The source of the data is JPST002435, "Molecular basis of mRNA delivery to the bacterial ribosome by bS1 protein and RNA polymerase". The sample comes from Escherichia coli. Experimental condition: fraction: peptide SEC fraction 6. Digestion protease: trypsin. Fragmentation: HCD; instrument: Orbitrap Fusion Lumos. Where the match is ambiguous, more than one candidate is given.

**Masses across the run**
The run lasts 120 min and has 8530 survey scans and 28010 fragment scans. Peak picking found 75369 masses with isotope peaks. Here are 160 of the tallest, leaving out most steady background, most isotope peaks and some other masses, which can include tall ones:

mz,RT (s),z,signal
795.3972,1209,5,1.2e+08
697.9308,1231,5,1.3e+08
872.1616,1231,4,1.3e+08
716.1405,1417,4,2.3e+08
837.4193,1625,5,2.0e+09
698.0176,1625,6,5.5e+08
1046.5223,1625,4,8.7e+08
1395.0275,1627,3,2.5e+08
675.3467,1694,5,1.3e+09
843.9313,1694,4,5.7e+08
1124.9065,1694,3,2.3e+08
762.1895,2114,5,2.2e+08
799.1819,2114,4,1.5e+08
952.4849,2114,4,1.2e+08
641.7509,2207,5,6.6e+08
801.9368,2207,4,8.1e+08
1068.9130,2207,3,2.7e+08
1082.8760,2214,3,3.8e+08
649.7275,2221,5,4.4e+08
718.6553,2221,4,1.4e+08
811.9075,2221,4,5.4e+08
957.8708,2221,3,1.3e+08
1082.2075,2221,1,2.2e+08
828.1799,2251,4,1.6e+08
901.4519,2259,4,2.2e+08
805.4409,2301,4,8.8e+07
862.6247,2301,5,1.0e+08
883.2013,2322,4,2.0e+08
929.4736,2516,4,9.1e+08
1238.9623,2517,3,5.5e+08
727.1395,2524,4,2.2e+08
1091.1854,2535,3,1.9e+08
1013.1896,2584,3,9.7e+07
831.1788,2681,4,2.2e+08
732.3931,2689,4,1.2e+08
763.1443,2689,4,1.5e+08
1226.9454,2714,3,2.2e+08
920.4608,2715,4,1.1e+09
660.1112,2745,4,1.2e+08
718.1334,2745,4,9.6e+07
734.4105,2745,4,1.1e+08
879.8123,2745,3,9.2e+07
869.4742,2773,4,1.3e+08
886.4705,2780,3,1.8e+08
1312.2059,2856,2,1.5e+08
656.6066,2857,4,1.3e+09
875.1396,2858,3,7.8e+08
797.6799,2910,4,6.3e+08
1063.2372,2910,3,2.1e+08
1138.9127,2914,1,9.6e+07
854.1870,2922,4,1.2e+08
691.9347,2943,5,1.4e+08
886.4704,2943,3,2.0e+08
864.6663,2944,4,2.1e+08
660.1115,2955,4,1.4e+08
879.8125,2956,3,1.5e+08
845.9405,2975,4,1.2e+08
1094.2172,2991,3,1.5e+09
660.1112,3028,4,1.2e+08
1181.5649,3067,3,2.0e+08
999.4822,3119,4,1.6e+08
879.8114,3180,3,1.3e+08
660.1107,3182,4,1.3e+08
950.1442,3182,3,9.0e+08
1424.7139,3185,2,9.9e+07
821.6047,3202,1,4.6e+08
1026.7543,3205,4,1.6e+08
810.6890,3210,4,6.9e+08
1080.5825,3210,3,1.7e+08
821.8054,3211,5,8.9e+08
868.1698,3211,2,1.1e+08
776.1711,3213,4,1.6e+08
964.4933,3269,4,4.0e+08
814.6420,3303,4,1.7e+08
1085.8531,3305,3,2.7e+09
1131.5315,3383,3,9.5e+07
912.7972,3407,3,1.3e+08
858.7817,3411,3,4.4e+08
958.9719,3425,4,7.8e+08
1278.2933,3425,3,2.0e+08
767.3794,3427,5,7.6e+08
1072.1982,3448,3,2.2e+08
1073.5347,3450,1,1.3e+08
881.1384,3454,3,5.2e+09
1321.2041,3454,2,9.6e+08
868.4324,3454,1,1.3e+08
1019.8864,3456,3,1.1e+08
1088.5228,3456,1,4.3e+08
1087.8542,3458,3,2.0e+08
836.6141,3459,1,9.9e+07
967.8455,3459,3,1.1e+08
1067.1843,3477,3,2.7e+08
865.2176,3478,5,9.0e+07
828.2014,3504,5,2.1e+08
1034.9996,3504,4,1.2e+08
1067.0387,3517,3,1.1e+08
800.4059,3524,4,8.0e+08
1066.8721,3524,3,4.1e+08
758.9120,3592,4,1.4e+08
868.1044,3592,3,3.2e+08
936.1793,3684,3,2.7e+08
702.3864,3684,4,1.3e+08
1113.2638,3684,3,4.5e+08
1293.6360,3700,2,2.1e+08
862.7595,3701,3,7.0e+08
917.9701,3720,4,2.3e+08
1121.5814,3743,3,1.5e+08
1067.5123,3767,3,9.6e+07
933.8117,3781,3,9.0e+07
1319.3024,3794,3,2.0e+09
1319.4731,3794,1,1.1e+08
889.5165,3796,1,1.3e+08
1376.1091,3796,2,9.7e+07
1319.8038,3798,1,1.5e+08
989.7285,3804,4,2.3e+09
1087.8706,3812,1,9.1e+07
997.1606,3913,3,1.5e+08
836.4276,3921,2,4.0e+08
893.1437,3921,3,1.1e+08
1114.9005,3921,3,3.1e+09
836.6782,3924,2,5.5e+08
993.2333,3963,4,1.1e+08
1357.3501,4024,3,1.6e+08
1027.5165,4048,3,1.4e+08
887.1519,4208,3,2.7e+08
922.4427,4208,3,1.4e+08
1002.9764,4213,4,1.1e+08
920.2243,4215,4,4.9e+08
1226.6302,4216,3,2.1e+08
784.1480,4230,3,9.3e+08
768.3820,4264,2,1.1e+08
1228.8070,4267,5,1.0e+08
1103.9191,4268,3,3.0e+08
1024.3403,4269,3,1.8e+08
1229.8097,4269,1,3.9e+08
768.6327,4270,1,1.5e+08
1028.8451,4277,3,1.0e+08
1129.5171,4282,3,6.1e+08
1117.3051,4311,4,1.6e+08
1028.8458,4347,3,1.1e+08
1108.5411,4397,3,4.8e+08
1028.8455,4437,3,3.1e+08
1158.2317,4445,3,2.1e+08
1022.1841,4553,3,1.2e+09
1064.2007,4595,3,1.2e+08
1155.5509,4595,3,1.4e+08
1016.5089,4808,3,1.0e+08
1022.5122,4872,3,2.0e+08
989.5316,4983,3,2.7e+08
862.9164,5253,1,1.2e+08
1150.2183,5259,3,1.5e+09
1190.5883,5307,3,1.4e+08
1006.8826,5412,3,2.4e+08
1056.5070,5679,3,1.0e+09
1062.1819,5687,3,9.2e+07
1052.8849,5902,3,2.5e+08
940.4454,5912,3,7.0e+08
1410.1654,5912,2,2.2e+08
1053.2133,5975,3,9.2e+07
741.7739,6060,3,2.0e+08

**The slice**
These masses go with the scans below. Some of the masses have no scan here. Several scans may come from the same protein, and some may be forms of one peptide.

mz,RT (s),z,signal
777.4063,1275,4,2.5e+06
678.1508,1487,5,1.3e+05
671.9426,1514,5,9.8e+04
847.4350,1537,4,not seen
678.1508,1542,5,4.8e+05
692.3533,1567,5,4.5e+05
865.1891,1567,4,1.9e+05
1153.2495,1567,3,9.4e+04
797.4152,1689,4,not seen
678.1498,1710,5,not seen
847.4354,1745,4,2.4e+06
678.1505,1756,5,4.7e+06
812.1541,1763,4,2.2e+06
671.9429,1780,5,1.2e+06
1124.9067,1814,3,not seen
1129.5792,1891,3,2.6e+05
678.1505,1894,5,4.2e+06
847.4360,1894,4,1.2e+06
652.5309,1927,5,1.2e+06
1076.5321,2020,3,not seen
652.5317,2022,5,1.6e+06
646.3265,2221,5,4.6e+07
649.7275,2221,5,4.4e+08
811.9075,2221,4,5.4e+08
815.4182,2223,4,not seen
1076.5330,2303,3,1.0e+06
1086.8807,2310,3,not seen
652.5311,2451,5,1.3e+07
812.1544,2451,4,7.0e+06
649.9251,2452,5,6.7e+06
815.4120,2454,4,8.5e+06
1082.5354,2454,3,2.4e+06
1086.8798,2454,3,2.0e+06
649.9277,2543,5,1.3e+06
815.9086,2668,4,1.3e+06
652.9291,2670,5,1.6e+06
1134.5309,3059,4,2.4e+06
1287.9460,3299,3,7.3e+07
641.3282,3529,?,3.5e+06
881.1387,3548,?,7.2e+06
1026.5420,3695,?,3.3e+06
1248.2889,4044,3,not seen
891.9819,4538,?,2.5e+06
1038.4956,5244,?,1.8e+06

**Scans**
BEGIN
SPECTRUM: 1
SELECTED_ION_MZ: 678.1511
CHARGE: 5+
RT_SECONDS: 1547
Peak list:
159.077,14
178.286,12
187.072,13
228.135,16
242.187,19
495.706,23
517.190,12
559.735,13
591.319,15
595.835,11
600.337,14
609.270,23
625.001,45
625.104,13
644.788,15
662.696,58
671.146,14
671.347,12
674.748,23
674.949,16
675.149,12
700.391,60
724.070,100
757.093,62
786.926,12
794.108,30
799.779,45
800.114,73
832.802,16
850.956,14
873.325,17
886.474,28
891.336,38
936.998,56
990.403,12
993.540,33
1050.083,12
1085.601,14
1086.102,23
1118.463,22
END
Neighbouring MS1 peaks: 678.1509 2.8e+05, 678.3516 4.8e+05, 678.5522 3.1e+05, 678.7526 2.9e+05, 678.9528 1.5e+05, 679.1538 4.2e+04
Peak identities: 786.926 y13++ | 850.956 y14++ | 886.474 y15++ | 591.319 y15+++ | 936.998 y16++ | 625.001 y16+++ | 993.540 y17++ | 662.696 y17+++ | 1050.083 y18++ | 700.391 y18+++ | 1085.601 y19++ | 724.070 y19+++ | 757.093 y20+++ | 799.779 y21+++ | 832.802 y22+++ | 187.072 b2 | 517.190 b5 | 891.336 b9 | 990.403 b10 | 1118.463 b11 | 873.325 b9-H2O | 159.077 a2 | 674.748 parent-NH3^5 | 228.135 int(VQ) | 674.949 parent-NH3^5 M+1 | 675.149 parent-NH3^5 M+2 | 800.114 y21+++ M+1 | 1086.102 y19++ M+1
What it could be:
* DANDTGSTEVQVALLTAQINHLQGHFAE(+14.02)HKK: 30%
* DANDTGSTEVQVALLTAQINHLQGHFAEHK(+14.02)K: 5%
Too few site-determining ions to place the modification firmly.

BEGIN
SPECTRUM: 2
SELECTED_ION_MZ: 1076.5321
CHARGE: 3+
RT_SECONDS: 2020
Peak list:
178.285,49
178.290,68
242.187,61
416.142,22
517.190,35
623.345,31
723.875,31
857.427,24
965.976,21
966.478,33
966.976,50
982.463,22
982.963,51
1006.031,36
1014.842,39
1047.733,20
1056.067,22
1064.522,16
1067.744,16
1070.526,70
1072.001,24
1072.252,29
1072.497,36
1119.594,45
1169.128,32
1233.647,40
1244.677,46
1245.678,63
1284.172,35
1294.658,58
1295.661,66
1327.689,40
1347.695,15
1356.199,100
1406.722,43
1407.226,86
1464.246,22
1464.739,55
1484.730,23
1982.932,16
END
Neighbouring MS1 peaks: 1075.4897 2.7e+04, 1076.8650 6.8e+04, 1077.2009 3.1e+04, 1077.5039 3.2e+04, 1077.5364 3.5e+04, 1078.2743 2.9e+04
Peak identities: 857.427 y15++ | 1006.031 y18++ | 1119.594 y20++ | 1169.128 y21++ | 1233.647 y22++ | 1284.172 y23++ | 1327.689 y24++ | 1356.199 y25++ | 1406.722 y26++ | 1464.246 y27++ | 416.142 b4 | 517.190 b5 | 1347.695 y25-NH3++ | 1070.526 parent-H2O+++ | 1407.226 y26++ M+1 | 1464.739 y27++ M+1
What it could be:
* DANDTGSTEVQVALLTAQIN(-17.03)HLQGHFAEHK: 15%
* DANDTGSTEVQVALLTAQ(-17.03)INHLQGHFAEHK: 5%
* DANDTGSTEVQVALLTAQINHLQ(-17.03)GHFAEHK: 5%
Too few site-determining ions to place the modification firmly.

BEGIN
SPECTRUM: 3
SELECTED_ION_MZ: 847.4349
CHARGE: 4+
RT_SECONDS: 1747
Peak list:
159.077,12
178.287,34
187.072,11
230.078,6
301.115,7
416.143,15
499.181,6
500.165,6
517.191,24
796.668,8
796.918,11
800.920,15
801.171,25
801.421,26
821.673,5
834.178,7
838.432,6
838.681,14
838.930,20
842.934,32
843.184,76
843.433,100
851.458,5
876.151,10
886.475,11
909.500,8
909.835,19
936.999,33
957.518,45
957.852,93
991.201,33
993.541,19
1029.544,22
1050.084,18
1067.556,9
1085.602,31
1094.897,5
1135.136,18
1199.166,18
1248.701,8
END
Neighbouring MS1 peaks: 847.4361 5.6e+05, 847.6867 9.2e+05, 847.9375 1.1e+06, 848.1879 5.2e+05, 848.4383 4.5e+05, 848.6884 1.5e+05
Peak identities: 886.475 y15++ | 936.999 y16++ | 993.541 y17++ | 1050.084 y18++ | 1085.602 y19++ | 1135.136 y20++ | 1199.166 y21++ | 1248.701 y22++ | 909.500 y24+++ | 957.518 y26+++ | 991.201 y27+++ | 1029.544 y28+++ | 1067.556 y29+++ | 800.920 y29++++ | 187.072 b2 | 301.115 b3 | 416.143 b4 | 517.191 b5 | 499.181 b5-H2O | 500.165 b5-NH3 | 159.077 a2 | 842.934 parent-H2O++++ | 843.184 parent-NH3++++ | 230.078 int(ND) | 801.171 y29++++ M+1 | 801.421 y29++++ M+2 | 843.433 parent-NH3++++ M+1 | 909.835 y24+++ M+1 | 957.852 y26+++ M+1
What it could be:
* DANDTGSTEVQVALLTAQINHLQGHFAE(+14.02)HKK: 25%
* DANDTGSTEVQVALLTAQINHLQGHFAEHK(+14.02)K: 5%
Too few site-determining ions to place the modification firmly.

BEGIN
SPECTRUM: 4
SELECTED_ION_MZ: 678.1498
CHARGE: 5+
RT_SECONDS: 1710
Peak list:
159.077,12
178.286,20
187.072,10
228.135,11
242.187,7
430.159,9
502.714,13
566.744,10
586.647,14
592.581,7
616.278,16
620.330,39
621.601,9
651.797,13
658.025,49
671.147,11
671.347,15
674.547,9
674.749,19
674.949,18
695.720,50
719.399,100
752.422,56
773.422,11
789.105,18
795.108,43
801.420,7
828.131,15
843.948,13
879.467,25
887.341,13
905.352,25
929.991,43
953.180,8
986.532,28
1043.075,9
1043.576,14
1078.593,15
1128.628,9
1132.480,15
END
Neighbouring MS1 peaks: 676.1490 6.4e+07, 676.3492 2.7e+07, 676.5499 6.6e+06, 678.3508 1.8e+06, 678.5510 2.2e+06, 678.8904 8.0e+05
Peak identities: none made
What it could be: none found

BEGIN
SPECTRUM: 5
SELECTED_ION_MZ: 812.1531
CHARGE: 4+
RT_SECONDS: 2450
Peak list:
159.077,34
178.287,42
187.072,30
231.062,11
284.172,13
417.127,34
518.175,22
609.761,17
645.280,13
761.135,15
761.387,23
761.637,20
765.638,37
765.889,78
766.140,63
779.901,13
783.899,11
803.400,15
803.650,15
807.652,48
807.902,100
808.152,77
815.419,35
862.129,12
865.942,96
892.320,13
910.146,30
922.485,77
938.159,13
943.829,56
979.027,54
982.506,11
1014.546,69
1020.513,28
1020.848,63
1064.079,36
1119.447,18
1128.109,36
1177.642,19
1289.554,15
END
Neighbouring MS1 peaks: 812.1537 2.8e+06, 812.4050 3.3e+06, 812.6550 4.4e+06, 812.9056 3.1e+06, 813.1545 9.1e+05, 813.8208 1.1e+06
Peak identities: 284.172 y2 | 779.901 y13++ | 815.419 y14++ | 865.942 y15++ | 922.485 y16++ | 979.027 y17++ | 1014.546 y18++ | 1064.079 y19++ | 1128.109 y20++ | 1177.642 y21++ | 862.129 y23+++ | 910.146 y25+++ | 943.829 y26+++ | 1020.513 y28+++ | 765.638 y28++++ | 187.072 b2 | 417.127 b4 | 518.175 b5 | 892.320 b9 | 1119.447 b11 | 1289.554 b13 | 159.077 a2 | 807.652 parent-H2O++++ | 807.902 parent-NH3++++ | 231.062 int(N(+0.98)D) | 765.889 y28++++ M+1 | 766.140 y28++++ M+2 | 808.152 parent-NH3++++ M+1 | 1020.848 y28+++ M+1
What it could be:
* DAN(+0.98)DTGSTEVQVALLTAQINHLQGHFAEHK: 85%

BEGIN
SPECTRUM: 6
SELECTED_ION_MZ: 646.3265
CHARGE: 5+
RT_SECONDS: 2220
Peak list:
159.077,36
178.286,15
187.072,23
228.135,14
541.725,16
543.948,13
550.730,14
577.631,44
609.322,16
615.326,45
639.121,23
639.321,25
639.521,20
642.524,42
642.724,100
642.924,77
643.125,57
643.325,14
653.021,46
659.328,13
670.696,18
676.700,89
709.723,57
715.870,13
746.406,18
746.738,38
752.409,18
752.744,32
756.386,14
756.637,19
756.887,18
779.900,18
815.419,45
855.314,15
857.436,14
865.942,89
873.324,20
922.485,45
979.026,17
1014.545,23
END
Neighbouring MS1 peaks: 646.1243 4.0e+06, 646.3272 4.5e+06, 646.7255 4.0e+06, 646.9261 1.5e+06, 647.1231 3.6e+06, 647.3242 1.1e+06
Peak identities: 659.328 y11++ | 715.870 y12++ | 779.900 y13++ | 815.419 y14++ | 543.948 y14+++ | 865.942 y15++ | 577.631 y15+++ | 922.485 y16++ | 615.326 y16+++ | 979.026 y17++ | 653.021 y17+++ | 1014.545 y18++ | 676.700 y18+++ | 709.723 y19+++ | 746.738 y20+++ | 187.072 b2 | 857.436 y15-NH3++ | 873.324 b9-H2O | 159.077 a2 | 642.724 parent-H2O^5 | 228.135 int(IN) | 642.924 parent-H2O^5 M+1 | 643.125 parent-H2O^5 M+2 | 643.325 parent-H2O^5 M+3
What it could be:
* DANDTGSTEVQ(-17.03)VALLTAQINHLQGHFAEHK: 30%
* DAN(-17.03)DTGSTEVQVALLTAQINHLQGHFAEHK: 10%
Too few site-determining ions to place the modification firmly.

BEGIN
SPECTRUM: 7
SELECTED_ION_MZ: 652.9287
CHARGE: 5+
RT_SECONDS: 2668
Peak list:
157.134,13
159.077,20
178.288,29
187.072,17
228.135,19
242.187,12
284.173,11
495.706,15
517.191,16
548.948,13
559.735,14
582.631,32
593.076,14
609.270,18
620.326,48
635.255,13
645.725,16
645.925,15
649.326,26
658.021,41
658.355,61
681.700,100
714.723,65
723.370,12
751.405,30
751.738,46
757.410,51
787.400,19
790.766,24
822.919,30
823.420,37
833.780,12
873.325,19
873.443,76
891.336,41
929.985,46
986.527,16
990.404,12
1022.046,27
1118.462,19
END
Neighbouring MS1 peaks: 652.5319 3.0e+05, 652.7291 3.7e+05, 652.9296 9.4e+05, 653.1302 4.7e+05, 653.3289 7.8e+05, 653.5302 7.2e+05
Peak identities: 284.173 y2 | 823.420 y14++ | 658.355 y17+++ | 790.766 y21+++ | 833.780 y22+++ | 187.072 b2 | 517.191 b5 | 891.336 b9 | 990.404 b10 | 1118.462 b11 | 873.325 b9-H2O | 159.077 a2 | 649.326 parent-H2O^5
What it could be:
* DANDTGSTEVQVALLTAQINHLQGH(+15.99)FAEHK: 20%
* DANDTGSTEVQVALLTAQINH(+15.99)LQGHFAEHK: 15%
Too few site-determining ions to place the modification firmly.

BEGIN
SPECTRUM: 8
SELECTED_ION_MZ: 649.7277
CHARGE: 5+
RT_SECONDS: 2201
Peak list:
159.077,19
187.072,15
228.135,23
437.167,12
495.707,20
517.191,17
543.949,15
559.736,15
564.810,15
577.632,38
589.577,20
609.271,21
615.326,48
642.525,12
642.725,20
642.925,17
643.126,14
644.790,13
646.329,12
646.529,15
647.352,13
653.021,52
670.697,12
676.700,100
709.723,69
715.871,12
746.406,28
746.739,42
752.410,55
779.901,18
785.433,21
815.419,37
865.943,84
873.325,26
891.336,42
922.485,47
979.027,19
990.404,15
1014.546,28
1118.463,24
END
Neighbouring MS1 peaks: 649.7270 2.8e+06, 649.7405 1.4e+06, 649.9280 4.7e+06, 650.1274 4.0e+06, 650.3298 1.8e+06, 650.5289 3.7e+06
Compared with scan 5, the neutral mass is about 0.98 Da lighter. Shared peaks include scan 5's b2, y13++, y14++, y15++, y16++, y17++ and y18++. Moved by the same mass: that scan's b5 to 517.191, b9 to 891.336, b11 to 1118.463.
Peak identities: 715.871 y12++ | 779.901 y13++ | 815.419 y14++ | 543.949 y14+++ | 865.943 y15++ | 577.632 y15+++ | 922.485 y16++ | 615.326 y16+++ | 979.027 y17++ | 653.021 y17+++ | 1014.546 y18++ | 676.700 y18+++ | 709.723 y19+++ | 752.410 y20+++ | 785.433 y21+++ | 187.072 b2 | 517.191 b5 | 891.336 b9 | 990.404 b10 | 1118.463 b11 | 873.325 b9-H2O | 159.077 a2 | 646.329 parent-NH3^5 | 228.135 int(VQ) | 646.529 parent-NH3^5 M+1
What it could be:
* DANDTGSTEVQVALLTAQINHLQGHFAEHK: 90%

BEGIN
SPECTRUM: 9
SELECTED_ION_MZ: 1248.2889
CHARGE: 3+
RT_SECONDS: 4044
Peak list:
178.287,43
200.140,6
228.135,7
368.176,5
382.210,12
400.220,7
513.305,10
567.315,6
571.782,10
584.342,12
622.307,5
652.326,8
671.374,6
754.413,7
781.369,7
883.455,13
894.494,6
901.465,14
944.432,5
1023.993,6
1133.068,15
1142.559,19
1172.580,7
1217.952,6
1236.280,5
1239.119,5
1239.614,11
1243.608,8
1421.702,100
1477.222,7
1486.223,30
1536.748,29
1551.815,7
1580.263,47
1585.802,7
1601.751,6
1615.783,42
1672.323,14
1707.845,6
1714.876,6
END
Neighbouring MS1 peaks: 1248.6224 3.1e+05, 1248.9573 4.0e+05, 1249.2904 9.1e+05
Peak identities: 1142.559 y9 | 571.782 y9++ | 1243.608 y10 | 622.307 y10++ | 1023.993 y17++ | 1421.702 y24++ | 1486.223 y25++ | 1536.748 y26++ | 1580.263 y27++ | 1615.783 y28++ | 1672.323 y29++ | 1707.845 y30++ | 1172.580 y31+++ | 228.135 b2 | 400.220 b4 | 513.305 b5 | 584.342 b6 | 671.374 b7 | 901.465 b9 | 1477.222 y25-H2O++ | 382.210 b4-H2O | 567.315 b6-NH3 | 754.413 b8-H2O | 883.455 b9-H2O | 200.140 a2
What it could be:
* NLTALASTEPTQQDLLAFLDDELTPNNQEEQKR: 90%

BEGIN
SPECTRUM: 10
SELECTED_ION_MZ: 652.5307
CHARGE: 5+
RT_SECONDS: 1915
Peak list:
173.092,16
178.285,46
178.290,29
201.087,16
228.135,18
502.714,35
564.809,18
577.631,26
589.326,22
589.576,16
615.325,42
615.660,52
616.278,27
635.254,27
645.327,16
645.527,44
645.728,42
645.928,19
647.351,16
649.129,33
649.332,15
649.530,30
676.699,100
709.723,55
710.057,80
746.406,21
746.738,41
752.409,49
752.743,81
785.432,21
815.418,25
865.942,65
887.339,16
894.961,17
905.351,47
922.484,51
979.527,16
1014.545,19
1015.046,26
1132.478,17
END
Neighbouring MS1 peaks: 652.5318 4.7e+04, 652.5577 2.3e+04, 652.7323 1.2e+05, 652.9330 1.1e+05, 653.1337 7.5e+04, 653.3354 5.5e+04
Peak identities: none made
What it could be: no reliable match

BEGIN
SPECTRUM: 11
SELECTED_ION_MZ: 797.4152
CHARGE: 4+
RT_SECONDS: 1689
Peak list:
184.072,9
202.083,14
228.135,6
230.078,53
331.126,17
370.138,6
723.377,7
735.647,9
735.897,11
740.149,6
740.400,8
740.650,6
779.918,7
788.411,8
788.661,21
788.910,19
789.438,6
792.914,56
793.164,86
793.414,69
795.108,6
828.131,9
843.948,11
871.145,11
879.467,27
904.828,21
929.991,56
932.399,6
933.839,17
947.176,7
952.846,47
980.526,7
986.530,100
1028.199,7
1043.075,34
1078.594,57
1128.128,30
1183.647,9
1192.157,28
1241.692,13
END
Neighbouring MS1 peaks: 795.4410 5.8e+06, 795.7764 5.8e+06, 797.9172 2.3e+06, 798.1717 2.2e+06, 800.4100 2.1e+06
Peak identities: 723.377 y12++ | 779.918 y13++ | 843.948 y14++ | 879.467 y15++ | 929.991 y16++ | 986.530 y17++ | 1043.075 y18++ | 1078.594 y19++ | 1128.128 y20++ | 1192.157 y21++ | 795.108 y21+++ | 1241.692 y22++ | 828.131 y22+++ | 871.145 y23+++ | 904.828 y24+++ | 933.839 y25+++ | 952.846 y26+++ | 740.149 y27++++ | 230.078 b2 | 331.126 b3 | 932.399 b9 | 1183.647 y21-NH3++ | 370.138 b4-H2O | 202.083 a2 | 792.914 parent-H2O++++ | 793.164 parent-NH3++++ | 228.135 int(VQ) | 740.400 y27++++ M+1 | 740.650 y27++++ M+2 | 793.414 parent-NH3++++ M+1
What it could be:
* NDTGSTEVQVALLTAQINHLQGHFAEHKK: 99%

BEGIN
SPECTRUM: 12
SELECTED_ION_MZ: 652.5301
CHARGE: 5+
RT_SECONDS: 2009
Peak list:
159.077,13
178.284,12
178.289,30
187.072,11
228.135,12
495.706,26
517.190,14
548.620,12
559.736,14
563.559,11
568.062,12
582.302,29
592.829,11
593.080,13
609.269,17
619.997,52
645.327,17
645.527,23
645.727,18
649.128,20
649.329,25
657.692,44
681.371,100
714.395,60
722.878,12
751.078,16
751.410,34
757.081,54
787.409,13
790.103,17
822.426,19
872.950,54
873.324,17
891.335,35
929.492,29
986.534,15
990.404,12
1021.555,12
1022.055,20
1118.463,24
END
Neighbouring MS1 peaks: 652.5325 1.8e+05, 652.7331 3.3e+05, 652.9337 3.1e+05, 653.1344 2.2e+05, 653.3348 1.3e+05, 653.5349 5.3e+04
Peak identities: 722.878 y12++ | 822.426 y14++ | 548.620 y14+++ | 872.950 y15++ | 582.302 y15+++ | 929.492 y16++ | 619.997 y16+++ | 657.692 y17+++ | 1021.555 y18++ | 681.371 y18+++ | 714.395 y19+++ | 757.081 y20+++ | 790.103 y21+++ | 187.072 b2 | 517.190 b5 | 891.335 b9 | 990.404 b10 | 1118.463 b11 | 873.324 b9-H2O | 159.077 a2 | 649.128 parent-NH3^5 | 228.135 int(VQ) | 649.329 parent-NH3^5 M+1 | 1022.055 y18++ M+1
What it could be:
* DANDTGSTEVQVALLTAQINHLQGHFAE(+14.02)HK: 35%

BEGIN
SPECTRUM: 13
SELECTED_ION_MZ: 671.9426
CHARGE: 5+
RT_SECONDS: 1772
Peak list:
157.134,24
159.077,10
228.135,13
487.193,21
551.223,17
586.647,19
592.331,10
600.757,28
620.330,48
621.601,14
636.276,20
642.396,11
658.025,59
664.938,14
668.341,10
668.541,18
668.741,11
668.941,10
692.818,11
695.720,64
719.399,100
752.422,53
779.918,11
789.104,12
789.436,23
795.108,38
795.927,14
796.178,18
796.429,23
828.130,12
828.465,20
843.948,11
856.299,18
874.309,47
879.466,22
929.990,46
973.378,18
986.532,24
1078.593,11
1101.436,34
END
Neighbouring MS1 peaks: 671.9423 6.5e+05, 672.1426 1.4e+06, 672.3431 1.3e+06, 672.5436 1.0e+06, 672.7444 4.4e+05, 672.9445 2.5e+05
Peak identities: 779.918 y13++ | 843.948 y14++ | 879.466 y15++ | 586.647 y15+++ | 929.990 y16++ | 620.330 y16+++ | 986.532 y17++ | 658.025 y17+++ | 695.720 y18+++ | 1078.593 y19++ | 719.399 y19+++ | 752.422 y20+++ | 795.108 y21+++ | 828.130 y22+++ | 874.309 b9 | 973.378 b10 | 1101.436 b11 | 856.299 b9-H2O | 159.077 a2 | 668.341 parent-H2O^5 | 668.541 parent-NH3^5 | 228.135 int(VQ) | 668.741 parent-NH3^5 M+1 | 668.941 parent-NH3^5 M+2 | 828.465 y22+++ M+1
What it could be:
* DAN(-17.03)DTGSTEVQVALLTAQINHLQGHFAEHKK: 35%

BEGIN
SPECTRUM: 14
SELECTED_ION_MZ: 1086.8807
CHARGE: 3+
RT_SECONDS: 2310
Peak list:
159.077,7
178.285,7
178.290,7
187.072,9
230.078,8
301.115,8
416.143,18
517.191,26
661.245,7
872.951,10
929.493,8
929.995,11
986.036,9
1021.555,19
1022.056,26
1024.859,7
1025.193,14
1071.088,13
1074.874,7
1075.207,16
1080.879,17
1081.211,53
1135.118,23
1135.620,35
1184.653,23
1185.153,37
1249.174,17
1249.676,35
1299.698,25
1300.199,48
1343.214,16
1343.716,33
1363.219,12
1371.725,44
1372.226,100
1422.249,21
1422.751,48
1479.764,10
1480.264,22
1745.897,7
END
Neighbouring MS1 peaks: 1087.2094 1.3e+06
Peak identities: 872.951 y15++ | 929.493 y16++ | 986.036 y17++ | 1021.555 y18++ | 1071.088 y19++ | 1135.118 y20++ | 1184.653 y21++ | 1249.174 y22++ | 1299.698 y23++ | 1343.214 y24++ | 1371.725 y25++ | 1422.249 y26++ | 1479.764 y27++ | 1024.859 y28+++ | 187.072 b2 | 301.115 b3 | 416.143 b4 | 517.191 b5 | 661.245 b7 | 1363.219 y25-NH3++ | 159.077 a2 | 1080.879 parent-H2O+++ | 1081.211 parent-NH3+++ | 230.078 int(ND) | 929.995 y16++ M+1 | 1022.056 y18++ M+1 | 1025.193 y28+++ M+1 | 1135.620 y20++ M+1 | 1185.153 y21++ M+1 | 1249.676 y22++ M+1 | 1300.199 y23++ M+1 | 1343.716 y24++ M+1 | 1372.226 y25++ M+1 | 1422.751 y26++ M+1 | 1480.264 y27++ M+1
What it could be:
* DANDTGSTEVQVALLTAQINHLQGHFAE(+14.02)HK: 30%

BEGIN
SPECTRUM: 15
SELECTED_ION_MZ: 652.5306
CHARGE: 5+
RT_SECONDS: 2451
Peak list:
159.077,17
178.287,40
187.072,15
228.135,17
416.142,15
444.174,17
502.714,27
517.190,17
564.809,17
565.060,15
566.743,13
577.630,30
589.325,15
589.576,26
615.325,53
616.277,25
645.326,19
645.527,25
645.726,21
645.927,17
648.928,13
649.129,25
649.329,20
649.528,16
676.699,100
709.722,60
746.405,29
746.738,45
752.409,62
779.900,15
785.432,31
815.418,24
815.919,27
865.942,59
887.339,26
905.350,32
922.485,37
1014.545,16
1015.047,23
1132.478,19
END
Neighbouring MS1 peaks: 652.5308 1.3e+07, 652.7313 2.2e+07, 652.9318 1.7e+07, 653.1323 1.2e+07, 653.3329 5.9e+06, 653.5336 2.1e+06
Peak identities: 779.900 y13++ | 815.418 y14++ | 865.942 y15++ | 577.630 y15+++ | 922.485 y16++ | 615.325 y16+++ | 1014.545 y18++ | 676.699 y18+++ | 709.722 y19+++ | 752.409 y20+++ | 785.432 y21+++ | 187.072 b2 | 416.142 b4 | 517.190 b5 | 905.350 b9 | 1132.478 b11 | 887.339 b9-H2O | 159.077 a2 | 648.928 parent-H2O^5 | 649.129 parent-NH3^5 | 228.135 int(VQ) | 649.329 parent-NH3^5 M+1 | 649.528 parent-NH3^5 M+2 | 815.919 y14++ M+1 | 1015.047 y18++ M+1
What it could be:
* DANDTGSTE(+14.02)VQVALLTAQINHLQGHFAEHK: 35%

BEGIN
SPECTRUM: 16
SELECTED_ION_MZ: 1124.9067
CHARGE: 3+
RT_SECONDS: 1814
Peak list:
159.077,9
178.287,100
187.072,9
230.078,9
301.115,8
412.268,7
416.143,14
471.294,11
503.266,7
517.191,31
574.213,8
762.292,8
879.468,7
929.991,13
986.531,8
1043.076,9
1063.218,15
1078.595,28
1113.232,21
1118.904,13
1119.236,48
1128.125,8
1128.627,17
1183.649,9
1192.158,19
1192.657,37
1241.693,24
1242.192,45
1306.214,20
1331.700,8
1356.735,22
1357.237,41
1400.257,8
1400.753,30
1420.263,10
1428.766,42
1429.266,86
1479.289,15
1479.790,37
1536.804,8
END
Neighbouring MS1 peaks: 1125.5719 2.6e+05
Against scan 8, this peptide measures about 128.10 Da heavier. The peaks in common include scan 8's b2 and b5. Moved by the same mass, divided by the ion's charge: scan 8's y14++ to 879.468 (y15++ here), y15++ to 929.991 (y16++ here), y16++ to 986.531 (y17++ here), y17++ to 1043.076 (y18++ here), y18++ to 1078.595 (y19++ here).
Peak identities: 412.268 y3 | 1331.700 y11 | 879.468 y15++ | 929.991 y16++ | 986.531 y17++ | 1043.076 y18++ | 1078.595 y19++ | 1128.125 y20++ | 1192.158 y21++ | 1241.693 y22++ | 1306.214 y23++ | 1356.735 y24++ | 1400.257 y25++ | 1428.766 y26++ | 1479.289 y27++ | 1536.804 y28++ | 187.072 b2 | 301.115 b3 | 416.143 b4 | 517.191 b5 | 574.213 b6 | 762.292 b8 | 1183.649 y21-NH3++ | 1420.263 y26-NH3++ | 159.077 a2 | 1118.904 parent-H2O+++ | 1119.236 parent-NH3+++ | 230.078 int(ND) | 1128.627 y20++ M+1 | 1192.657 y21++ M+1 | 1242.192 y22++ M+1 | 1357.237 y24++ M+1 | 1429.266 y26++ M+1 | 1479.790 y27++ M+1
What it could be:
* DANDTGSTEVQVALLTAQINHLQGHFAEHKK: 99%

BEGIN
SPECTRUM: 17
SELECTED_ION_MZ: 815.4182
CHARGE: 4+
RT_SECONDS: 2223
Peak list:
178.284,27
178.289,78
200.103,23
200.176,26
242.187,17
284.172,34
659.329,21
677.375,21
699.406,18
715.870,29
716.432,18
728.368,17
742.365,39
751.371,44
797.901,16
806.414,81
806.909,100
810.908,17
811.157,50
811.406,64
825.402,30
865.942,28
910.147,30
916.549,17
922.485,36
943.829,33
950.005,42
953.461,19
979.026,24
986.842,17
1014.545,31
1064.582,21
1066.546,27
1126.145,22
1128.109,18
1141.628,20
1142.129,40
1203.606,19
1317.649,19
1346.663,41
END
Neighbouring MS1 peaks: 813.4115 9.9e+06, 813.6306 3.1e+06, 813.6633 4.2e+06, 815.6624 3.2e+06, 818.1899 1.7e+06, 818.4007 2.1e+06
Peak identities: none made
What it could be: no reliable match

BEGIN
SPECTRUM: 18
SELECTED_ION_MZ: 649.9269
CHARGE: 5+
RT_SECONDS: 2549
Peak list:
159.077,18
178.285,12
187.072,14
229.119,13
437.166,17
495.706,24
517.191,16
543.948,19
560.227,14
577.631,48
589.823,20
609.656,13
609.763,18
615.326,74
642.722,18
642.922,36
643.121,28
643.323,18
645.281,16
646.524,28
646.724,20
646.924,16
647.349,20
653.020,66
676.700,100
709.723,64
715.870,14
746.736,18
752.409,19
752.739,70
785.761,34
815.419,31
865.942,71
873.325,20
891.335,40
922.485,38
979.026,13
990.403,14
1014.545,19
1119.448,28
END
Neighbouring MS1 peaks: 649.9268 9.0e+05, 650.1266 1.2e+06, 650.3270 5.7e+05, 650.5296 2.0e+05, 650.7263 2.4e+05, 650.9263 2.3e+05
Same neutral mass as scan 5, in a different charge state, but 2 min later. A modification may sit on another residue here, which would move the fragments between the two sites. The peaks in common include that scan's b2, b11, y14++, y15++, y16++, y17++ and y18++.
Peak identities: 715.870 y12++ | 815.419 y14++ | 543.948 y14+++ | 865.942 y15++ | 577.631 y15+++ | 922.485 y16++ | 615.326 y16+++ | 979.026 y17++ | 653.020 y17+++ | 1014.545 y18++ | 676.700 y18+++ | 709.723 y19+++ | 752.739 y20+++ | 785.761 y21+++ | 187.072 b2 | 517.191 b5 | 891.335 b9 | 990.403 b10 | 1119.448 b11 | 873.325 b9-H2O | 159.077 a2 | 646.524 parent-NH3^5 | 229.119 int(EV) | 646.724 parent-NH3^5 M+1 | 646.924 parent-NH3^5 M+2
What it could be:
* DANDTGSTEVQ(+0.98)VALLTAQINHLQGHFAEHK: 70%
* DANDTGSTEVQVALLTAQINHLQGHFAEHK isolated at M+1: 15%
A deamidated peptide is hard to tell from a heavier isotope of the unmodified one.

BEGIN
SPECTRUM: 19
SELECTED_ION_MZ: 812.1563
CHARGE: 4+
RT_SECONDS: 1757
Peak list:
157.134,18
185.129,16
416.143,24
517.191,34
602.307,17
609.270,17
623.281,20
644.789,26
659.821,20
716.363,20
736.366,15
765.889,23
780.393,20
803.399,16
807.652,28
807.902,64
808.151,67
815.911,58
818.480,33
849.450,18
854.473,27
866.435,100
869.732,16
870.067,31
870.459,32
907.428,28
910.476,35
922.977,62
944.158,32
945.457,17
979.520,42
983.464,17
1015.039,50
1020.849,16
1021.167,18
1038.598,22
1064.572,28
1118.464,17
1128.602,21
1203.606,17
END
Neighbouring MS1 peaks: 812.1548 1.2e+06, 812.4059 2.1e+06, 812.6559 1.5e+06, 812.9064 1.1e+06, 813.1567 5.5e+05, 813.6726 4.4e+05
Relative to scan 8, this peptide measures about 0.99 Da heavier. The peaks in common include that scan's b5 and b11. Moved by the same mass, divided by the ion's charge: that scan's y12++ to 716.363, y13++ to 780.393, y14++ to 815.911, y15++ to 866.435, y16++ to 922.977.
Peak identities: 1203.606 y10 | 602.307 y10++ | 659.821 y11++ | 716.363 y12++ | 780.393 y13++ | 815.911 y14++ | 866.435 y15++ | 922.977 y16++ | 979.520 y17++ | 1015.039 y18++ | 1064.572 y19++ | 1128.602 y20++ | 910.476 y25+++ | 944.158 y26+++ | 416.143 b4 | 517.191 b5 | 1118.464 b11 | 807.652 parent-H2O++++ | 807.902 parent-NH3++++ | 157.134 int(AL-CO) | 185.129 int(AL) | 808.151 parent-NH3++++ M+1
What it could be:
* DANDTGSTEVQVALLTAQIN(+0.98)HLQGHFAEHK: 80%

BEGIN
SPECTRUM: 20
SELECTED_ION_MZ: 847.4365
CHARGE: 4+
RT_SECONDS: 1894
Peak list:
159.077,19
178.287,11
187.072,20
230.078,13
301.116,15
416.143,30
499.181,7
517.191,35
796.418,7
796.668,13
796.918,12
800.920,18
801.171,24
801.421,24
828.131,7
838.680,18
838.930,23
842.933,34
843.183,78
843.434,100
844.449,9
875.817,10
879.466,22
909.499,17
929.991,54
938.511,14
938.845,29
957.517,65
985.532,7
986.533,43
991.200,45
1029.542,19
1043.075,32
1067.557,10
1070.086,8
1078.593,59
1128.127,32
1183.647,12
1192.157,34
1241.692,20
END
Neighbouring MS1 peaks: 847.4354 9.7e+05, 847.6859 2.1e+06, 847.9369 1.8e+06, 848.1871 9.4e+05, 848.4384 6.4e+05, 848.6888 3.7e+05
Against scan 16, this peptide measures about 14.02 Da heavier. The peaks in common include scan 16's y15++, y16++, y17++, y18++, y19++, y20++, y21++ and y22++.
Peak identities: 879.466 y15++ | 929.991 y16++ | 986.533 y17++ | 1043.075 y18++ | 1078.593 y19++ | 1128.127 y20++ | 1192.157 y21++ | 1241.692 y22++ | 828.131 y22+++ | 875.817 y23+++ | 909.499 y24+++ | 938.511 y25+++ | 957.517 y26+++ | 991.200 y27+++ | 1029.542 y28+++ | 1067.557 y29+++ | 800.920 y29++++ | 187.072 b2 | 301.116 b3 | 416.143 b4 | 517.191 b5 | 1070.086 y19-NH3++ | 1183.647 y21-NH3++ | 499.181 b5-H2O | 159.077 a2 | 842.933 parent-H2O++++ | 843.183 parent-NH3++++ | 230.078 int(ND) | 801.171 y29++++ M+1 | 801.421 y29++++ M+2 | 843.434 parent-NH3++++ M+1 | 938.845 y25+++ M+1
What it could be:
* DANDTGSTE(+14.02)VQVALLTAQINHLQGHFAEHKK: 85%

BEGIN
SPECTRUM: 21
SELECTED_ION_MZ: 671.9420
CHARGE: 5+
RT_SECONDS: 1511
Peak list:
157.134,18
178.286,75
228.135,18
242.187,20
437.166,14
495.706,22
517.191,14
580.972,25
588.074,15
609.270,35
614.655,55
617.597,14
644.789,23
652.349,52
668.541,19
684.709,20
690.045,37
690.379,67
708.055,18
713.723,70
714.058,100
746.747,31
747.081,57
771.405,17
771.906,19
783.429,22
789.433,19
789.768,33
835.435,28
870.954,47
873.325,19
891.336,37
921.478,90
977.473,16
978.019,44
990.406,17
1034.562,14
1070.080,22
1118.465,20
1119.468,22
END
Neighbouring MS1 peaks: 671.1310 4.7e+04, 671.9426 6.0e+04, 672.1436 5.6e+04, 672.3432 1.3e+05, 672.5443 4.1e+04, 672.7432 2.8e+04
Peak identities: none made
What it could be: none found

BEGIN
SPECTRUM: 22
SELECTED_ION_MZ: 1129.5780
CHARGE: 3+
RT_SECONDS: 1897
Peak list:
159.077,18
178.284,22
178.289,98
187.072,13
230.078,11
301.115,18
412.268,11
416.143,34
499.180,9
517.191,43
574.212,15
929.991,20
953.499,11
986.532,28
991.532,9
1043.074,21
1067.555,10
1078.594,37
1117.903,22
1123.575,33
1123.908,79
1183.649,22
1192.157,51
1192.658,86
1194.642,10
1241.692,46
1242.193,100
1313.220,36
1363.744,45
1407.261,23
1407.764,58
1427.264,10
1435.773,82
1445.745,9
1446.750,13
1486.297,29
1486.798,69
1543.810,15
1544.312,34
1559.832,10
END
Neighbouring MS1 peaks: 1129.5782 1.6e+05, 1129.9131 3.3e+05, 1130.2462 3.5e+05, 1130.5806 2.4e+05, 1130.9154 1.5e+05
The same neutral mass as scan 20, at another charge and at about the same time. The peaks in common include that scan's b5, y16++, y17++, y18++, y19++, y21++, y22++ and y29+++.
Peak identities: 412.268 y3 | 953.499 y8 | 1194.642 y10 | 1445.745 y12 | 929.991 y16++ | 986.532 y17++ | 1043.074 y18++ | 1078.594 y19++ | 1192.157 y21++ | 1241.692 y22++ | 1313.220 y23++ | 1363.744 y24++ | 1407.261 y25++ | 1435.773 y26++ | 1486.297 y27++ | 1543.810 y28++ | 1067.555 y29+++ | 187.072 b2 | 301.115 b3 | 416.143 b4 | 517.191 b5 | 574.212 b6 | 1183.649 y21-NH3++ | 1427.264 y26-NH3++ | 499.180 b5-H2O | 159.077 a2 | 1123.575 parent-H2O+++ | 1123.908 parent-NH3+++ | 230.078 int(ND) | 1192.658 y21++ M+1 | 1242.193 y22++ M+1 | 1407.764 y25++ M+1 | 1446.750 y12 M+1 | 1486.798 y27++ M+1 | 1544.312 y28++ M+1
What it could be:
* DANDTGSTE(+14.02)VQVALLTAQINHLQGHFAEHKK: 90%

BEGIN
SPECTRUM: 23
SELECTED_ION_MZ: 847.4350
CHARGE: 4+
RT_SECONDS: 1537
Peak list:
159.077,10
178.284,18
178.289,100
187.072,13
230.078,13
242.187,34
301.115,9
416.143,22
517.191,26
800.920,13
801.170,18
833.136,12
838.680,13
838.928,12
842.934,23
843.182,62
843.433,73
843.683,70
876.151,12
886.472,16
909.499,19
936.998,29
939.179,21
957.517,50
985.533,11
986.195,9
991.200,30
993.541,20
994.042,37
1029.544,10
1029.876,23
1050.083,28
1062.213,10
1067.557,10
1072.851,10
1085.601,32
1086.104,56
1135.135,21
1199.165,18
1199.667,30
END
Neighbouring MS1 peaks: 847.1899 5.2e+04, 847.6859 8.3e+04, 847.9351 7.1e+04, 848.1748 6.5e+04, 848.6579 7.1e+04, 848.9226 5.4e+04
Peak identities: 886.472 y15++ | 936.998 y16++ | 993.541 y17++ | 1050.083 y18++ | 1085.601 y19++ | 1135.135 y20++ | 1199.165 y21++ | 909.499 y24+++ | 957.517 y26+++ | 991.200 y27+++ | 1029.544 y28+++ | 1067.557 y29+++ | 800.920 y29++++ | 187.072 b2 | 301.115 b3 | 416.143 b4 | 517.191 b5 | 159.077 a2 | 842.934 parent-H2O++++ | 843.182 parent-NH3++++ | 230.078 int(ND) | 801.170 y29++++ M+1 | 843.433 parent-NH3++++ M+1 | 843.683 parent-NH3++++ M+2 | 994.042 y17++ M+1 | 1029.876 y28+++ M+1 | 1086.104 y19++ M+1 | 1199.667 y21++ M+1
What it could be:
* DANDTGSTEVQVALLTAQINHLQGHFAE(+14.02)HKK: 30%
* DANDTGSTEVQVALLTAQINHLQGHFAEHK(+14.02)K: 5%
Too few site-determining ions to place the modification firmly.

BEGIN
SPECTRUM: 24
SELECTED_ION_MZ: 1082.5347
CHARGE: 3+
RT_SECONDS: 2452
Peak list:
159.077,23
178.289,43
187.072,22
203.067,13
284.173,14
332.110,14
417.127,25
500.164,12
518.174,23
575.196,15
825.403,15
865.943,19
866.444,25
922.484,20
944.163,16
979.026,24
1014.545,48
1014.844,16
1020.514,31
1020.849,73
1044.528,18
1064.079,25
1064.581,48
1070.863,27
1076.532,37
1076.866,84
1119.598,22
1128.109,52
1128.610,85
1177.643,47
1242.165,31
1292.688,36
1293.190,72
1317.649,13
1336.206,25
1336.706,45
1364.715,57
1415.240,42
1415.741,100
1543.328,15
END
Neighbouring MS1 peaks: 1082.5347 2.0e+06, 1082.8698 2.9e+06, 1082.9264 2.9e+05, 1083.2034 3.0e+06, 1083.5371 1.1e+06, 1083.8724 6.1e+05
Same neutral mass as scan 5, in a different charge state and at about the same time. Shared peaks include that scan's y15++, y16++, y17++, y18++, y19++, y20++, y21++ and y28+++.
Peak identities: 284.173 y2 | 825.403 y7 | 1317.649 y11 | 865.943 y15++ | 922.484 y16++ | 979.026 y17++ | 1014.545 y18++ | 1064.079 y19++ | 1128.109 y20++ | 1177.643 y21++ | 1242.165 y22++ | 1292.688 y23++ | 1336.206 y24++ | 1364.715 y25++ | 1415.240 y26++ | 1020.514 y28+++ | 187.072 b2 | 417.127 b4 | 518.174 b5 | 575.196 b6 | 1119.598 y20-NH3++ | 500.164 b5-H2O | 159.077 a2 | 1076.532 parent-H2O+++ | 1076.866 parent-NH3+++ | 332.110 int(N(+0.98)DT) | 866.444 y15++ M+1 | 1020.849 y28+++ M+1 | 1064.581 y19++ M+1 | 1128.610 y20++ M+1 | 1293.190 y23++ M+1 | 1336.706 y24++ M+1 | 1415.741 y26++ M+1
What it could be:
* DAN(+0.98)DTGSTEVQVALLTAQINHLQGHFAEHK: 95%

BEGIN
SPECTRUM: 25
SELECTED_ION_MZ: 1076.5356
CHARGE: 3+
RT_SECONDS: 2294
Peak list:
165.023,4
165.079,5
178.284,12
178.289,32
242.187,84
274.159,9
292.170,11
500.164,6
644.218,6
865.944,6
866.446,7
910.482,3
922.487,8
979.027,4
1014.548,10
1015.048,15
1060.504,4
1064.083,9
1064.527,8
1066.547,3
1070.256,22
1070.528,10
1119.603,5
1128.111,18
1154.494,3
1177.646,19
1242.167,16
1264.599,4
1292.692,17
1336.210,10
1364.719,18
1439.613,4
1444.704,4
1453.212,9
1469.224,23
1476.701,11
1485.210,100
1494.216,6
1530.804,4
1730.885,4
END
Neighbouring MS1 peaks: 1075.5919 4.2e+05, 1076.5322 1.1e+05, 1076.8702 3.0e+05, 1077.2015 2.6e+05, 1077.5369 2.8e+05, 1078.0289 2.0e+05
Peak identities: 1066.547 y9 | 1730.885 y15 | 865.944 y15++ | 922.487 y16++ | 979.027 y17++ | 1014.548 y18++ | 1064.083 y19++ | 1128.111 y20++ | 1177.646 y21++ | 1242.167 y22++ | 1292.692 y23++ | 1336.210 y24++ | 1364.719 y25++ | 500.164 b5 | 644.218 b7 | 1119.603 y20-NH3++ | 1070.528 parent-H2O+++ | 866.446 y15++ M+1 | 1015.048 y18++ M+1
What it could be:
* DAN(-17.03)DTGSTEVQVALLTAQINHLQGHFAEHK: 35%

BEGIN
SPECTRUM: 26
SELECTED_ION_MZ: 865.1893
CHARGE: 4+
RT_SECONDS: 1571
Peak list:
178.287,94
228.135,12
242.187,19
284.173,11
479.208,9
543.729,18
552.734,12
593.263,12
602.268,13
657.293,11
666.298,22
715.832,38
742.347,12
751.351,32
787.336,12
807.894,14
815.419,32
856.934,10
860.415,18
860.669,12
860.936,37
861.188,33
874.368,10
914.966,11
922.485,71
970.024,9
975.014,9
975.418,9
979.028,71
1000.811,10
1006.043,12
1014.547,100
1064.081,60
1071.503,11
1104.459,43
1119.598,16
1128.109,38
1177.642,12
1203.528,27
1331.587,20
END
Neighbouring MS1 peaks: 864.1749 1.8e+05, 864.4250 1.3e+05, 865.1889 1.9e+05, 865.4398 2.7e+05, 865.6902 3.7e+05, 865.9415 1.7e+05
Compared with scan 8, this peptide measures about 213.13 Da heavier. Recurring here: that scan's y14++, y16++, y17++ and y18++. Moved by the same mass: that scan's b9 to 1104.459 (b11 here), b10 to 1203.528 (b12 here), b11 to 1331.587 (b13 here).
Peak identities: 284.173 y2 | 815.419 y14++ | 922.485 y16++ | 979.028 y17++ | 1014.547 y18++ | 1064.081 y19++ | 1128.109 y20++ | 1177.642 y21++ | 787.336 b8 | 874.368 b9 | 975.418 b10 | 1104.459 b11 | 552.734 b11++ | 1203.528 b12 | 602.268 b12++ | 1331.587 b13 | 666.298 b13++ | 715.832 b14++ | 751.351 b15++ | 807.894 b16++ | 914.966 b18++ | 856.934 y15-H2O++ | 970.024 y17-H2O++ | 1119.598 y20-NH3++ | 479.208 b10-H2O++ | 543.729 b11-H2O++ | 593.263 b12-H2O++ | 657.293 b13-H2O++ | 742.347 b15-H2O++ | 860.936 parent-NH3++++ | 228.135 int(VQ) | 861.188 parent-NH3++++ M+1
What it could be:
* GRDANDTGSTEVQVALLTAQINHLQGHFAEHK: 90%

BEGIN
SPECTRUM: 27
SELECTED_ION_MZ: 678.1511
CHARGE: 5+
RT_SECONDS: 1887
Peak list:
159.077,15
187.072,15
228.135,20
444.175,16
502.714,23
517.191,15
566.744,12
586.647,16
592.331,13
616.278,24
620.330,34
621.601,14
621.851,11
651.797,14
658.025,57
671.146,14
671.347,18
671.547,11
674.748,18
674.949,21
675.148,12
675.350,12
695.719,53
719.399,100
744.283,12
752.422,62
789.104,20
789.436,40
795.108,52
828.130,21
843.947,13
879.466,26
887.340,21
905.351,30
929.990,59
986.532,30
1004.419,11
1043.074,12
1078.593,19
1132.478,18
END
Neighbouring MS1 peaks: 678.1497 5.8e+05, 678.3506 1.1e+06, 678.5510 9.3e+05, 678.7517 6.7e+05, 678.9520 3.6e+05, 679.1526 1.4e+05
Peak identities: 843.947 y14++ | 879.466 y15++ | 586.647 y15+++ | 929.990 y16++ | 620.330 y16+++ | 986.532 y17++ | 658.025 y17+++ | 1043.074 y18++ | 695.719 y18+++ | 1078.593 y19++ | 719.399 y19+++ | 752.422 y20+++ | 795.108 y21+++ | 828.130 y22+++ | 187.072 b2 | 517.191 b5 | 905.351 b9 | 1004.419 b10 | 1132.478 b11 | 744.283 b8-H2O | 887.340 b9-H2O | 159.077 a2 | 674.748 parent-NH3^5 | 228.135 int(VQ) | 674.949 parent-NH3^5 M+1 | 675.148 parent-NH3^5 M+2 | 675.350 parent-NH3^5 M+3
What it could be:
* DANDTGSTE(+14.02)VQVALLTAQINHLQGHFAEHKK: 40%

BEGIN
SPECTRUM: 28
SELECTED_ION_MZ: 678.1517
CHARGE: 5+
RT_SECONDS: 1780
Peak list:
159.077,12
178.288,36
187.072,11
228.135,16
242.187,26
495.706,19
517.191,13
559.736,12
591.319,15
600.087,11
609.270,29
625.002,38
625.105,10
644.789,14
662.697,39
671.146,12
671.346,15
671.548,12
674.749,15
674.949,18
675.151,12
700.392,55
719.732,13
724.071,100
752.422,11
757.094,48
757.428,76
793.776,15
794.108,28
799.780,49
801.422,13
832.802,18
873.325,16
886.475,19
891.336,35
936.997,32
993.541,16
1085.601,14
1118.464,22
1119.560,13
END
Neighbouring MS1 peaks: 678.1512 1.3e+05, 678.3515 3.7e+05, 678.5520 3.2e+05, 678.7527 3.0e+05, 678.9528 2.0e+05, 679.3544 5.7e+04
Peak identities: 886.475 y15++ | 591.319 y15+++ | 936.997 y16++ | 625.002 y16+++ | 993.541 y17++ | 662.697 y17+++ | 700.392 y18+++ | 1085.601 y19++ | 724.071 y19+++ | 757.094 y20+++ | 799.780 y21+++ | 832.802 y22+++ | 187.072 b2 | 517.191 b5 | 891.336 b9 | 1118.464 b11 | 873.325 b9-H2O | 159.077 a2 | 674.749 parent-NH3^5 | 228.135 int(VQ) | 674.949 parent-NH3^5 M+1 | 675.151 parent-NH3^5 M+2 | 757.428 y20+++ M+1
What it could be:
* DANDTGSTEVQVALLTAQINHLQGHFAE(+14.02)HKK: 25%
* DANDTGSTEVQVALLTAQINHLQGHFAEHK(+14.02)K: 5%
Too few site-determining ions to place the modification firmly.

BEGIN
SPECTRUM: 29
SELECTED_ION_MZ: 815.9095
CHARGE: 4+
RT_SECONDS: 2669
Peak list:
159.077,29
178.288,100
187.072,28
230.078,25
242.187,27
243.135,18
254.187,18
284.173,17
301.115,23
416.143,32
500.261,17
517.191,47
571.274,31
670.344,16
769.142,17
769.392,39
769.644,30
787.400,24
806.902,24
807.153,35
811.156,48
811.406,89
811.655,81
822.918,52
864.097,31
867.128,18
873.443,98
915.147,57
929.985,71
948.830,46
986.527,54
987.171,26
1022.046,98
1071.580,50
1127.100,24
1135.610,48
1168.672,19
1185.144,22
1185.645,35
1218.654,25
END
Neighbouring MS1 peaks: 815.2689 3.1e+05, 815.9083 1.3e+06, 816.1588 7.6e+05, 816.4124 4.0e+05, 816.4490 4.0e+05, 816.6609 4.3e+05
Peak identities: 284.173 y2 | 1185.645 y21++ | 769.392 y28++++ | 187.072 b2 | 301.115 b3 | 416.143 b4 | 517.191 b5 | 1127.100 y20-H2O++ | 159.077 a2 | 811.406 parent-H2O++++ | 811.655 parent-NH3++++ | 769.644 y28++++ M+1
What it could be:
* DANDTGSTEVQVALLTAQINHLQGH(+15.99)FAEHK: 15%
* DANDTGSTEVQVALLTAQINH(+15.99)LQGHFAEHK: 15%
Too few site-determining ions to place the modification firmly.

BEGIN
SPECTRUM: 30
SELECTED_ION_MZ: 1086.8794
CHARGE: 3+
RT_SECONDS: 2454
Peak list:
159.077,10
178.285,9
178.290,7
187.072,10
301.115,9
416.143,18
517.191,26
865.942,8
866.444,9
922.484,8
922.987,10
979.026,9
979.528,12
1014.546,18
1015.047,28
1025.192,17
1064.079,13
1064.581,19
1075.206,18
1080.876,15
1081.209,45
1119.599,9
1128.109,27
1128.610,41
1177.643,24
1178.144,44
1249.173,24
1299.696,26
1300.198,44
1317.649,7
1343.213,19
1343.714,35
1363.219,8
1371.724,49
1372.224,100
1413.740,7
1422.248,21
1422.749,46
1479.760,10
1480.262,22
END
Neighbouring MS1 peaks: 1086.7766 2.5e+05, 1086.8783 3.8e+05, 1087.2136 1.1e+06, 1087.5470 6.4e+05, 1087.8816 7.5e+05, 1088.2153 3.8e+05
Compared with scan 8, this peptide measures about 14.01 Da heavier. Shared peaks include scan 8's b2, b5, y15++, y16++, y17++ and y18++.
Peak identities: 1317.649 y11 | 865.942 y15++ | 922.484 y16++ | 979.026 y17++ | 1014.546 y18++ | 1064.079 y19++ | 1128.109 y20++ | 1177.643 y21++ | 1249.173 y22++ | 1299.696 y23++ | 1343.213 y24++ | 1371.724 y25++ | 1422.248 y26++ | 1479.760 y27++ | 187.072 b2 | 301.115 b3 | 416.143 b4 | 517.191 b5 | 1119.599 y20-NH3++ | 1363.219 y25-NH3++ | 1413.740 y26-NH3++ | 159.077 a2 | 1080.876 parent-H2O+++ | 1081.209 parent-NH3+++ | 866.444 y15++ M+1 | 922.987 y16++ M+1 | 979.528 y17++ M+1 | 1015.047 y18++ M+1 | 1064.581 y19++ M+1 | 1128.610 y20++ M+1 | 1178.144 y21++ M+1 | 1300.198 y23++ M+1 | 1343.714 y24++ M+1 | 1372.224 y25++ M+1 | 1422.749 y26++ M+1 | 1480.262 y27++ M+1
What it could be:
* DANDTGSTE(+14.02)VQVALLTAQINHLQGHFAEHK: 90%

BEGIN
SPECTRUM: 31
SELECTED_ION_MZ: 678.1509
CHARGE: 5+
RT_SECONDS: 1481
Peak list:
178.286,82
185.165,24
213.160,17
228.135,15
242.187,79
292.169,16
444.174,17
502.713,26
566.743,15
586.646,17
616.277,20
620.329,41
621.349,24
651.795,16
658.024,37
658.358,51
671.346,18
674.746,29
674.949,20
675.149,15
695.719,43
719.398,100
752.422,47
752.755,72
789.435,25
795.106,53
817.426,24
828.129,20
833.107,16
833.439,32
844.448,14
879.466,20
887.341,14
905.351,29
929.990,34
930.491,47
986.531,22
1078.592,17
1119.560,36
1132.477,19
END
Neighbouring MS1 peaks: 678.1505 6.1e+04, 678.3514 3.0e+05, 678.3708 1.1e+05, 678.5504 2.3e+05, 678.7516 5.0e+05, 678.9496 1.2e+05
Peak identities: none made
What it could be: no confident match

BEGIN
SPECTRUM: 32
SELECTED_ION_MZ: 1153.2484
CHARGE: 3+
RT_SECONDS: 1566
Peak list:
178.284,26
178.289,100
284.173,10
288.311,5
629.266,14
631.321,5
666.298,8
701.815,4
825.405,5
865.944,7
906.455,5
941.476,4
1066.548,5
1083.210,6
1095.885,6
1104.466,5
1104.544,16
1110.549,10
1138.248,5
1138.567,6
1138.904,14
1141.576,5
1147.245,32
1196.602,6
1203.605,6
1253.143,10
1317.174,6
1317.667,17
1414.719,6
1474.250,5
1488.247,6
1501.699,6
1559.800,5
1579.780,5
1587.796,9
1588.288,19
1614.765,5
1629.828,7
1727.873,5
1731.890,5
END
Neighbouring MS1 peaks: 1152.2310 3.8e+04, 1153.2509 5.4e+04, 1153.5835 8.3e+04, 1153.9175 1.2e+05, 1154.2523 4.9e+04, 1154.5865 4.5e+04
The same neutral mass as scan 26, in a different charge state and at about the same time. Recurring here: scan 26's b11, b13++ and y2.
Peak identities: 284.173 y2 | 631.321 y5 | 825.405 y7 | 1066.548 y9 | 1203.605 y10 | 1629.828 y14 | 865.944 y15++ | 629.266 b6 | 1104.466 b11 | 666.298 b13++ | 1501.699 b15 | 1614.765 b16 | 1727.873 b17 | 1196.602 b23++ | 1253.143 b24++ | 1317.174 b25++ | 1587.796 b30++ | 906.455 b18-NH3++ | 941.476 b19-H2O++ | 1147.245 parent-H2O+++ | 1317.667 b25++ M+1 | 1588.288 b30++ M+1
What it could be:
* GRDANDTGSTEVQVALLTAQINHLQGHFAEHK: 90%

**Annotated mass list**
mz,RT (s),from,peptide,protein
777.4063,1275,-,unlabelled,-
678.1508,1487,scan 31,unlabelled,-
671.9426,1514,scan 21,unlabelled,-
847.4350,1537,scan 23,DANDTGSTEVQVALLTAQINHLQGHFAE(+14.02)HKK (only a guess),"rpsO, if the peptide is right"
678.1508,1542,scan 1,DANDTGSTEVQVALLTAQINHLQGHFAE(+14.02)HKK (only a guess),"rpsO, if the peptide is right"
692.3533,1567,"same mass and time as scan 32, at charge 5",GRDANDTGSTEVQVALLTAQINHLQGHFAEHK,rpsO
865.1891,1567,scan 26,GRDANDTGSTEVQVALLTAQINHLQGHFAEHK,rpsO
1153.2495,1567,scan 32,GRDANDTGSTEVQVALLTAQINHLQGHFAEHK,rpsO
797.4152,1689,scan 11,NDTGSTEVQVALLTAQINHLQGHFAEHKK,rpsO
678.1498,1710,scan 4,unlabelled,-
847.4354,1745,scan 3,DANDTGSTEVQVALLTAQINHLQGHFAE(+14.02)HKK (only a guess),"rpsO, if the peptide is right"
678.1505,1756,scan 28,DANDTGSTEVQVALLTAQINHLQGHFAE(+14.02)HKK (only a guess),"rpsO, if the peptide is right"
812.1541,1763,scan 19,DANDTGSTEVQVALLTAQIN(+0.98)HLQGHFAEHK (uncertain),"rpsO, if the peptide is right"
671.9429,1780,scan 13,DAN(-17.03)DTGSTEVQVALLTAQINHLQGHFAEHKK (only a guess),"rpsO, if the peptide is right"
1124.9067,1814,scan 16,DANDTGSTEVQVALLTAQINHLQGHFAEHKK,rpsO
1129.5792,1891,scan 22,DANDTGSTE(+14.02)VQVALLTAQINHLQGHFAEHKK,rpsO
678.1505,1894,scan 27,DANDTGSTE(+14.02)VQVALLTAQINHLQGHFAEHKK (only a guess),"rpsO, if the peptide is right"
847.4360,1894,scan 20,DANDTGSTE(+14.02)VQVALLTAQINHLQGHFAEHKK,rpsO
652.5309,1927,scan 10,unlabelled,-
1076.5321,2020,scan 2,DANDTGSTEVQVALLTAQIN(-17.03)HLQGHFAEHK (only a guess),"rpsO, if the peptide is right"
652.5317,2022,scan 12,DANDTGSTEVQVALLTAQINHLQGHFAE(+14.02)HK (only a guess),"rpsO, if the peptide is right"
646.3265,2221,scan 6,DANDTGSTEVQ(-17.03)VALLTAQINHLQGHFAEHK (only a guess),"rpsO, if the peptide is right"
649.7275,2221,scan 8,DANDTGSTEVQVALLTAQINHLQGHFAEHK,rpsO
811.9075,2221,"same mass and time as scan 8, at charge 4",DANDTGSTEVQVALLTAQINHLQGHFAEHK,rpsO
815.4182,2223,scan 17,unlabelled,-
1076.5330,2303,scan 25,DAN(-17.03)DTGSTEVQVALLTAQINHLQGHFAEHK (only a guess),"rpsO, if the peptide is right"
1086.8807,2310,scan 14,DANDTGSTEVQVALLTAQINHLQGHFAE(+14.02)HK (only a guess),"rpsO, if the peptide is right"
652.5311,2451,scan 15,DANDTGSTE(+14.02)VQVALLTAQINHLQGHFAEHK (only a guess),"rpsO, if the peptide is right"
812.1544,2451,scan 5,DAN(+0.98)DTGSTEVQVALLTAQINHLQGHFAEHK,rpsO
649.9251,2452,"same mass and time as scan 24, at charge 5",DAN(+0.98)DTGSTEVQVALLTAQINHLQGHFAEHK,rpsO
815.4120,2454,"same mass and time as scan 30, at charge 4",DANDTGSTE(+14.02)VQVALLTAQINHLQGHFAEHK,rpsO
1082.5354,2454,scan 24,DAN(+0.98)DTGSTEVQVALLTAQINHLQGHFAEHK,rpsO
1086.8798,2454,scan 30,DANDTGSTE(+14.02)VQVALLTAQINHLQGHFAEHK,rpsO
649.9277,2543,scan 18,DANDTGSTEVQ(+0.98)VALLTAQINHLQGHFAEHK (uncertain),rpsO
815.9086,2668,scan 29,DANDTGSTEVQVALLTAQINHLQGH(+15.99)FAEHK (only a guess),"rpsO, if the peptide is right"
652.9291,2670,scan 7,DANDTGSTEVQVALLTAQINHLQGH(+15.99)FAEHK (only a guess),"rpsO, if the peptide is right"
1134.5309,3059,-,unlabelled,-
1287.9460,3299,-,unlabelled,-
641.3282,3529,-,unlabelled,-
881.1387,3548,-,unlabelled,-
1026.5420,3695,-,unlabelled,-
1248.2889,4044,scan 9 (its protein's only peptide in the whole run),NLTALASTEPTQQDLLAFLDDELTPNNQEEQKR,dinG (rests on one peptide)
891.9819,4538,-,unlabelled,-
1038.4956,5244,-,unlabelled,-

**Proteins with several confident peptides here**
- Scans 5, 8, 11, 16, 18, 20, 22, 24, 26, 30 and 32: 4 peptides of Small ribosomal subunit protein uS15 (rpsO, Q8X9M2). These scans cover residues 16-48 of its 89 residues. Scans 1, 2, 3, 6, 7, 12, 13, 14, 15, 19, 23, 25, 27, 28 and 29 may belong here too.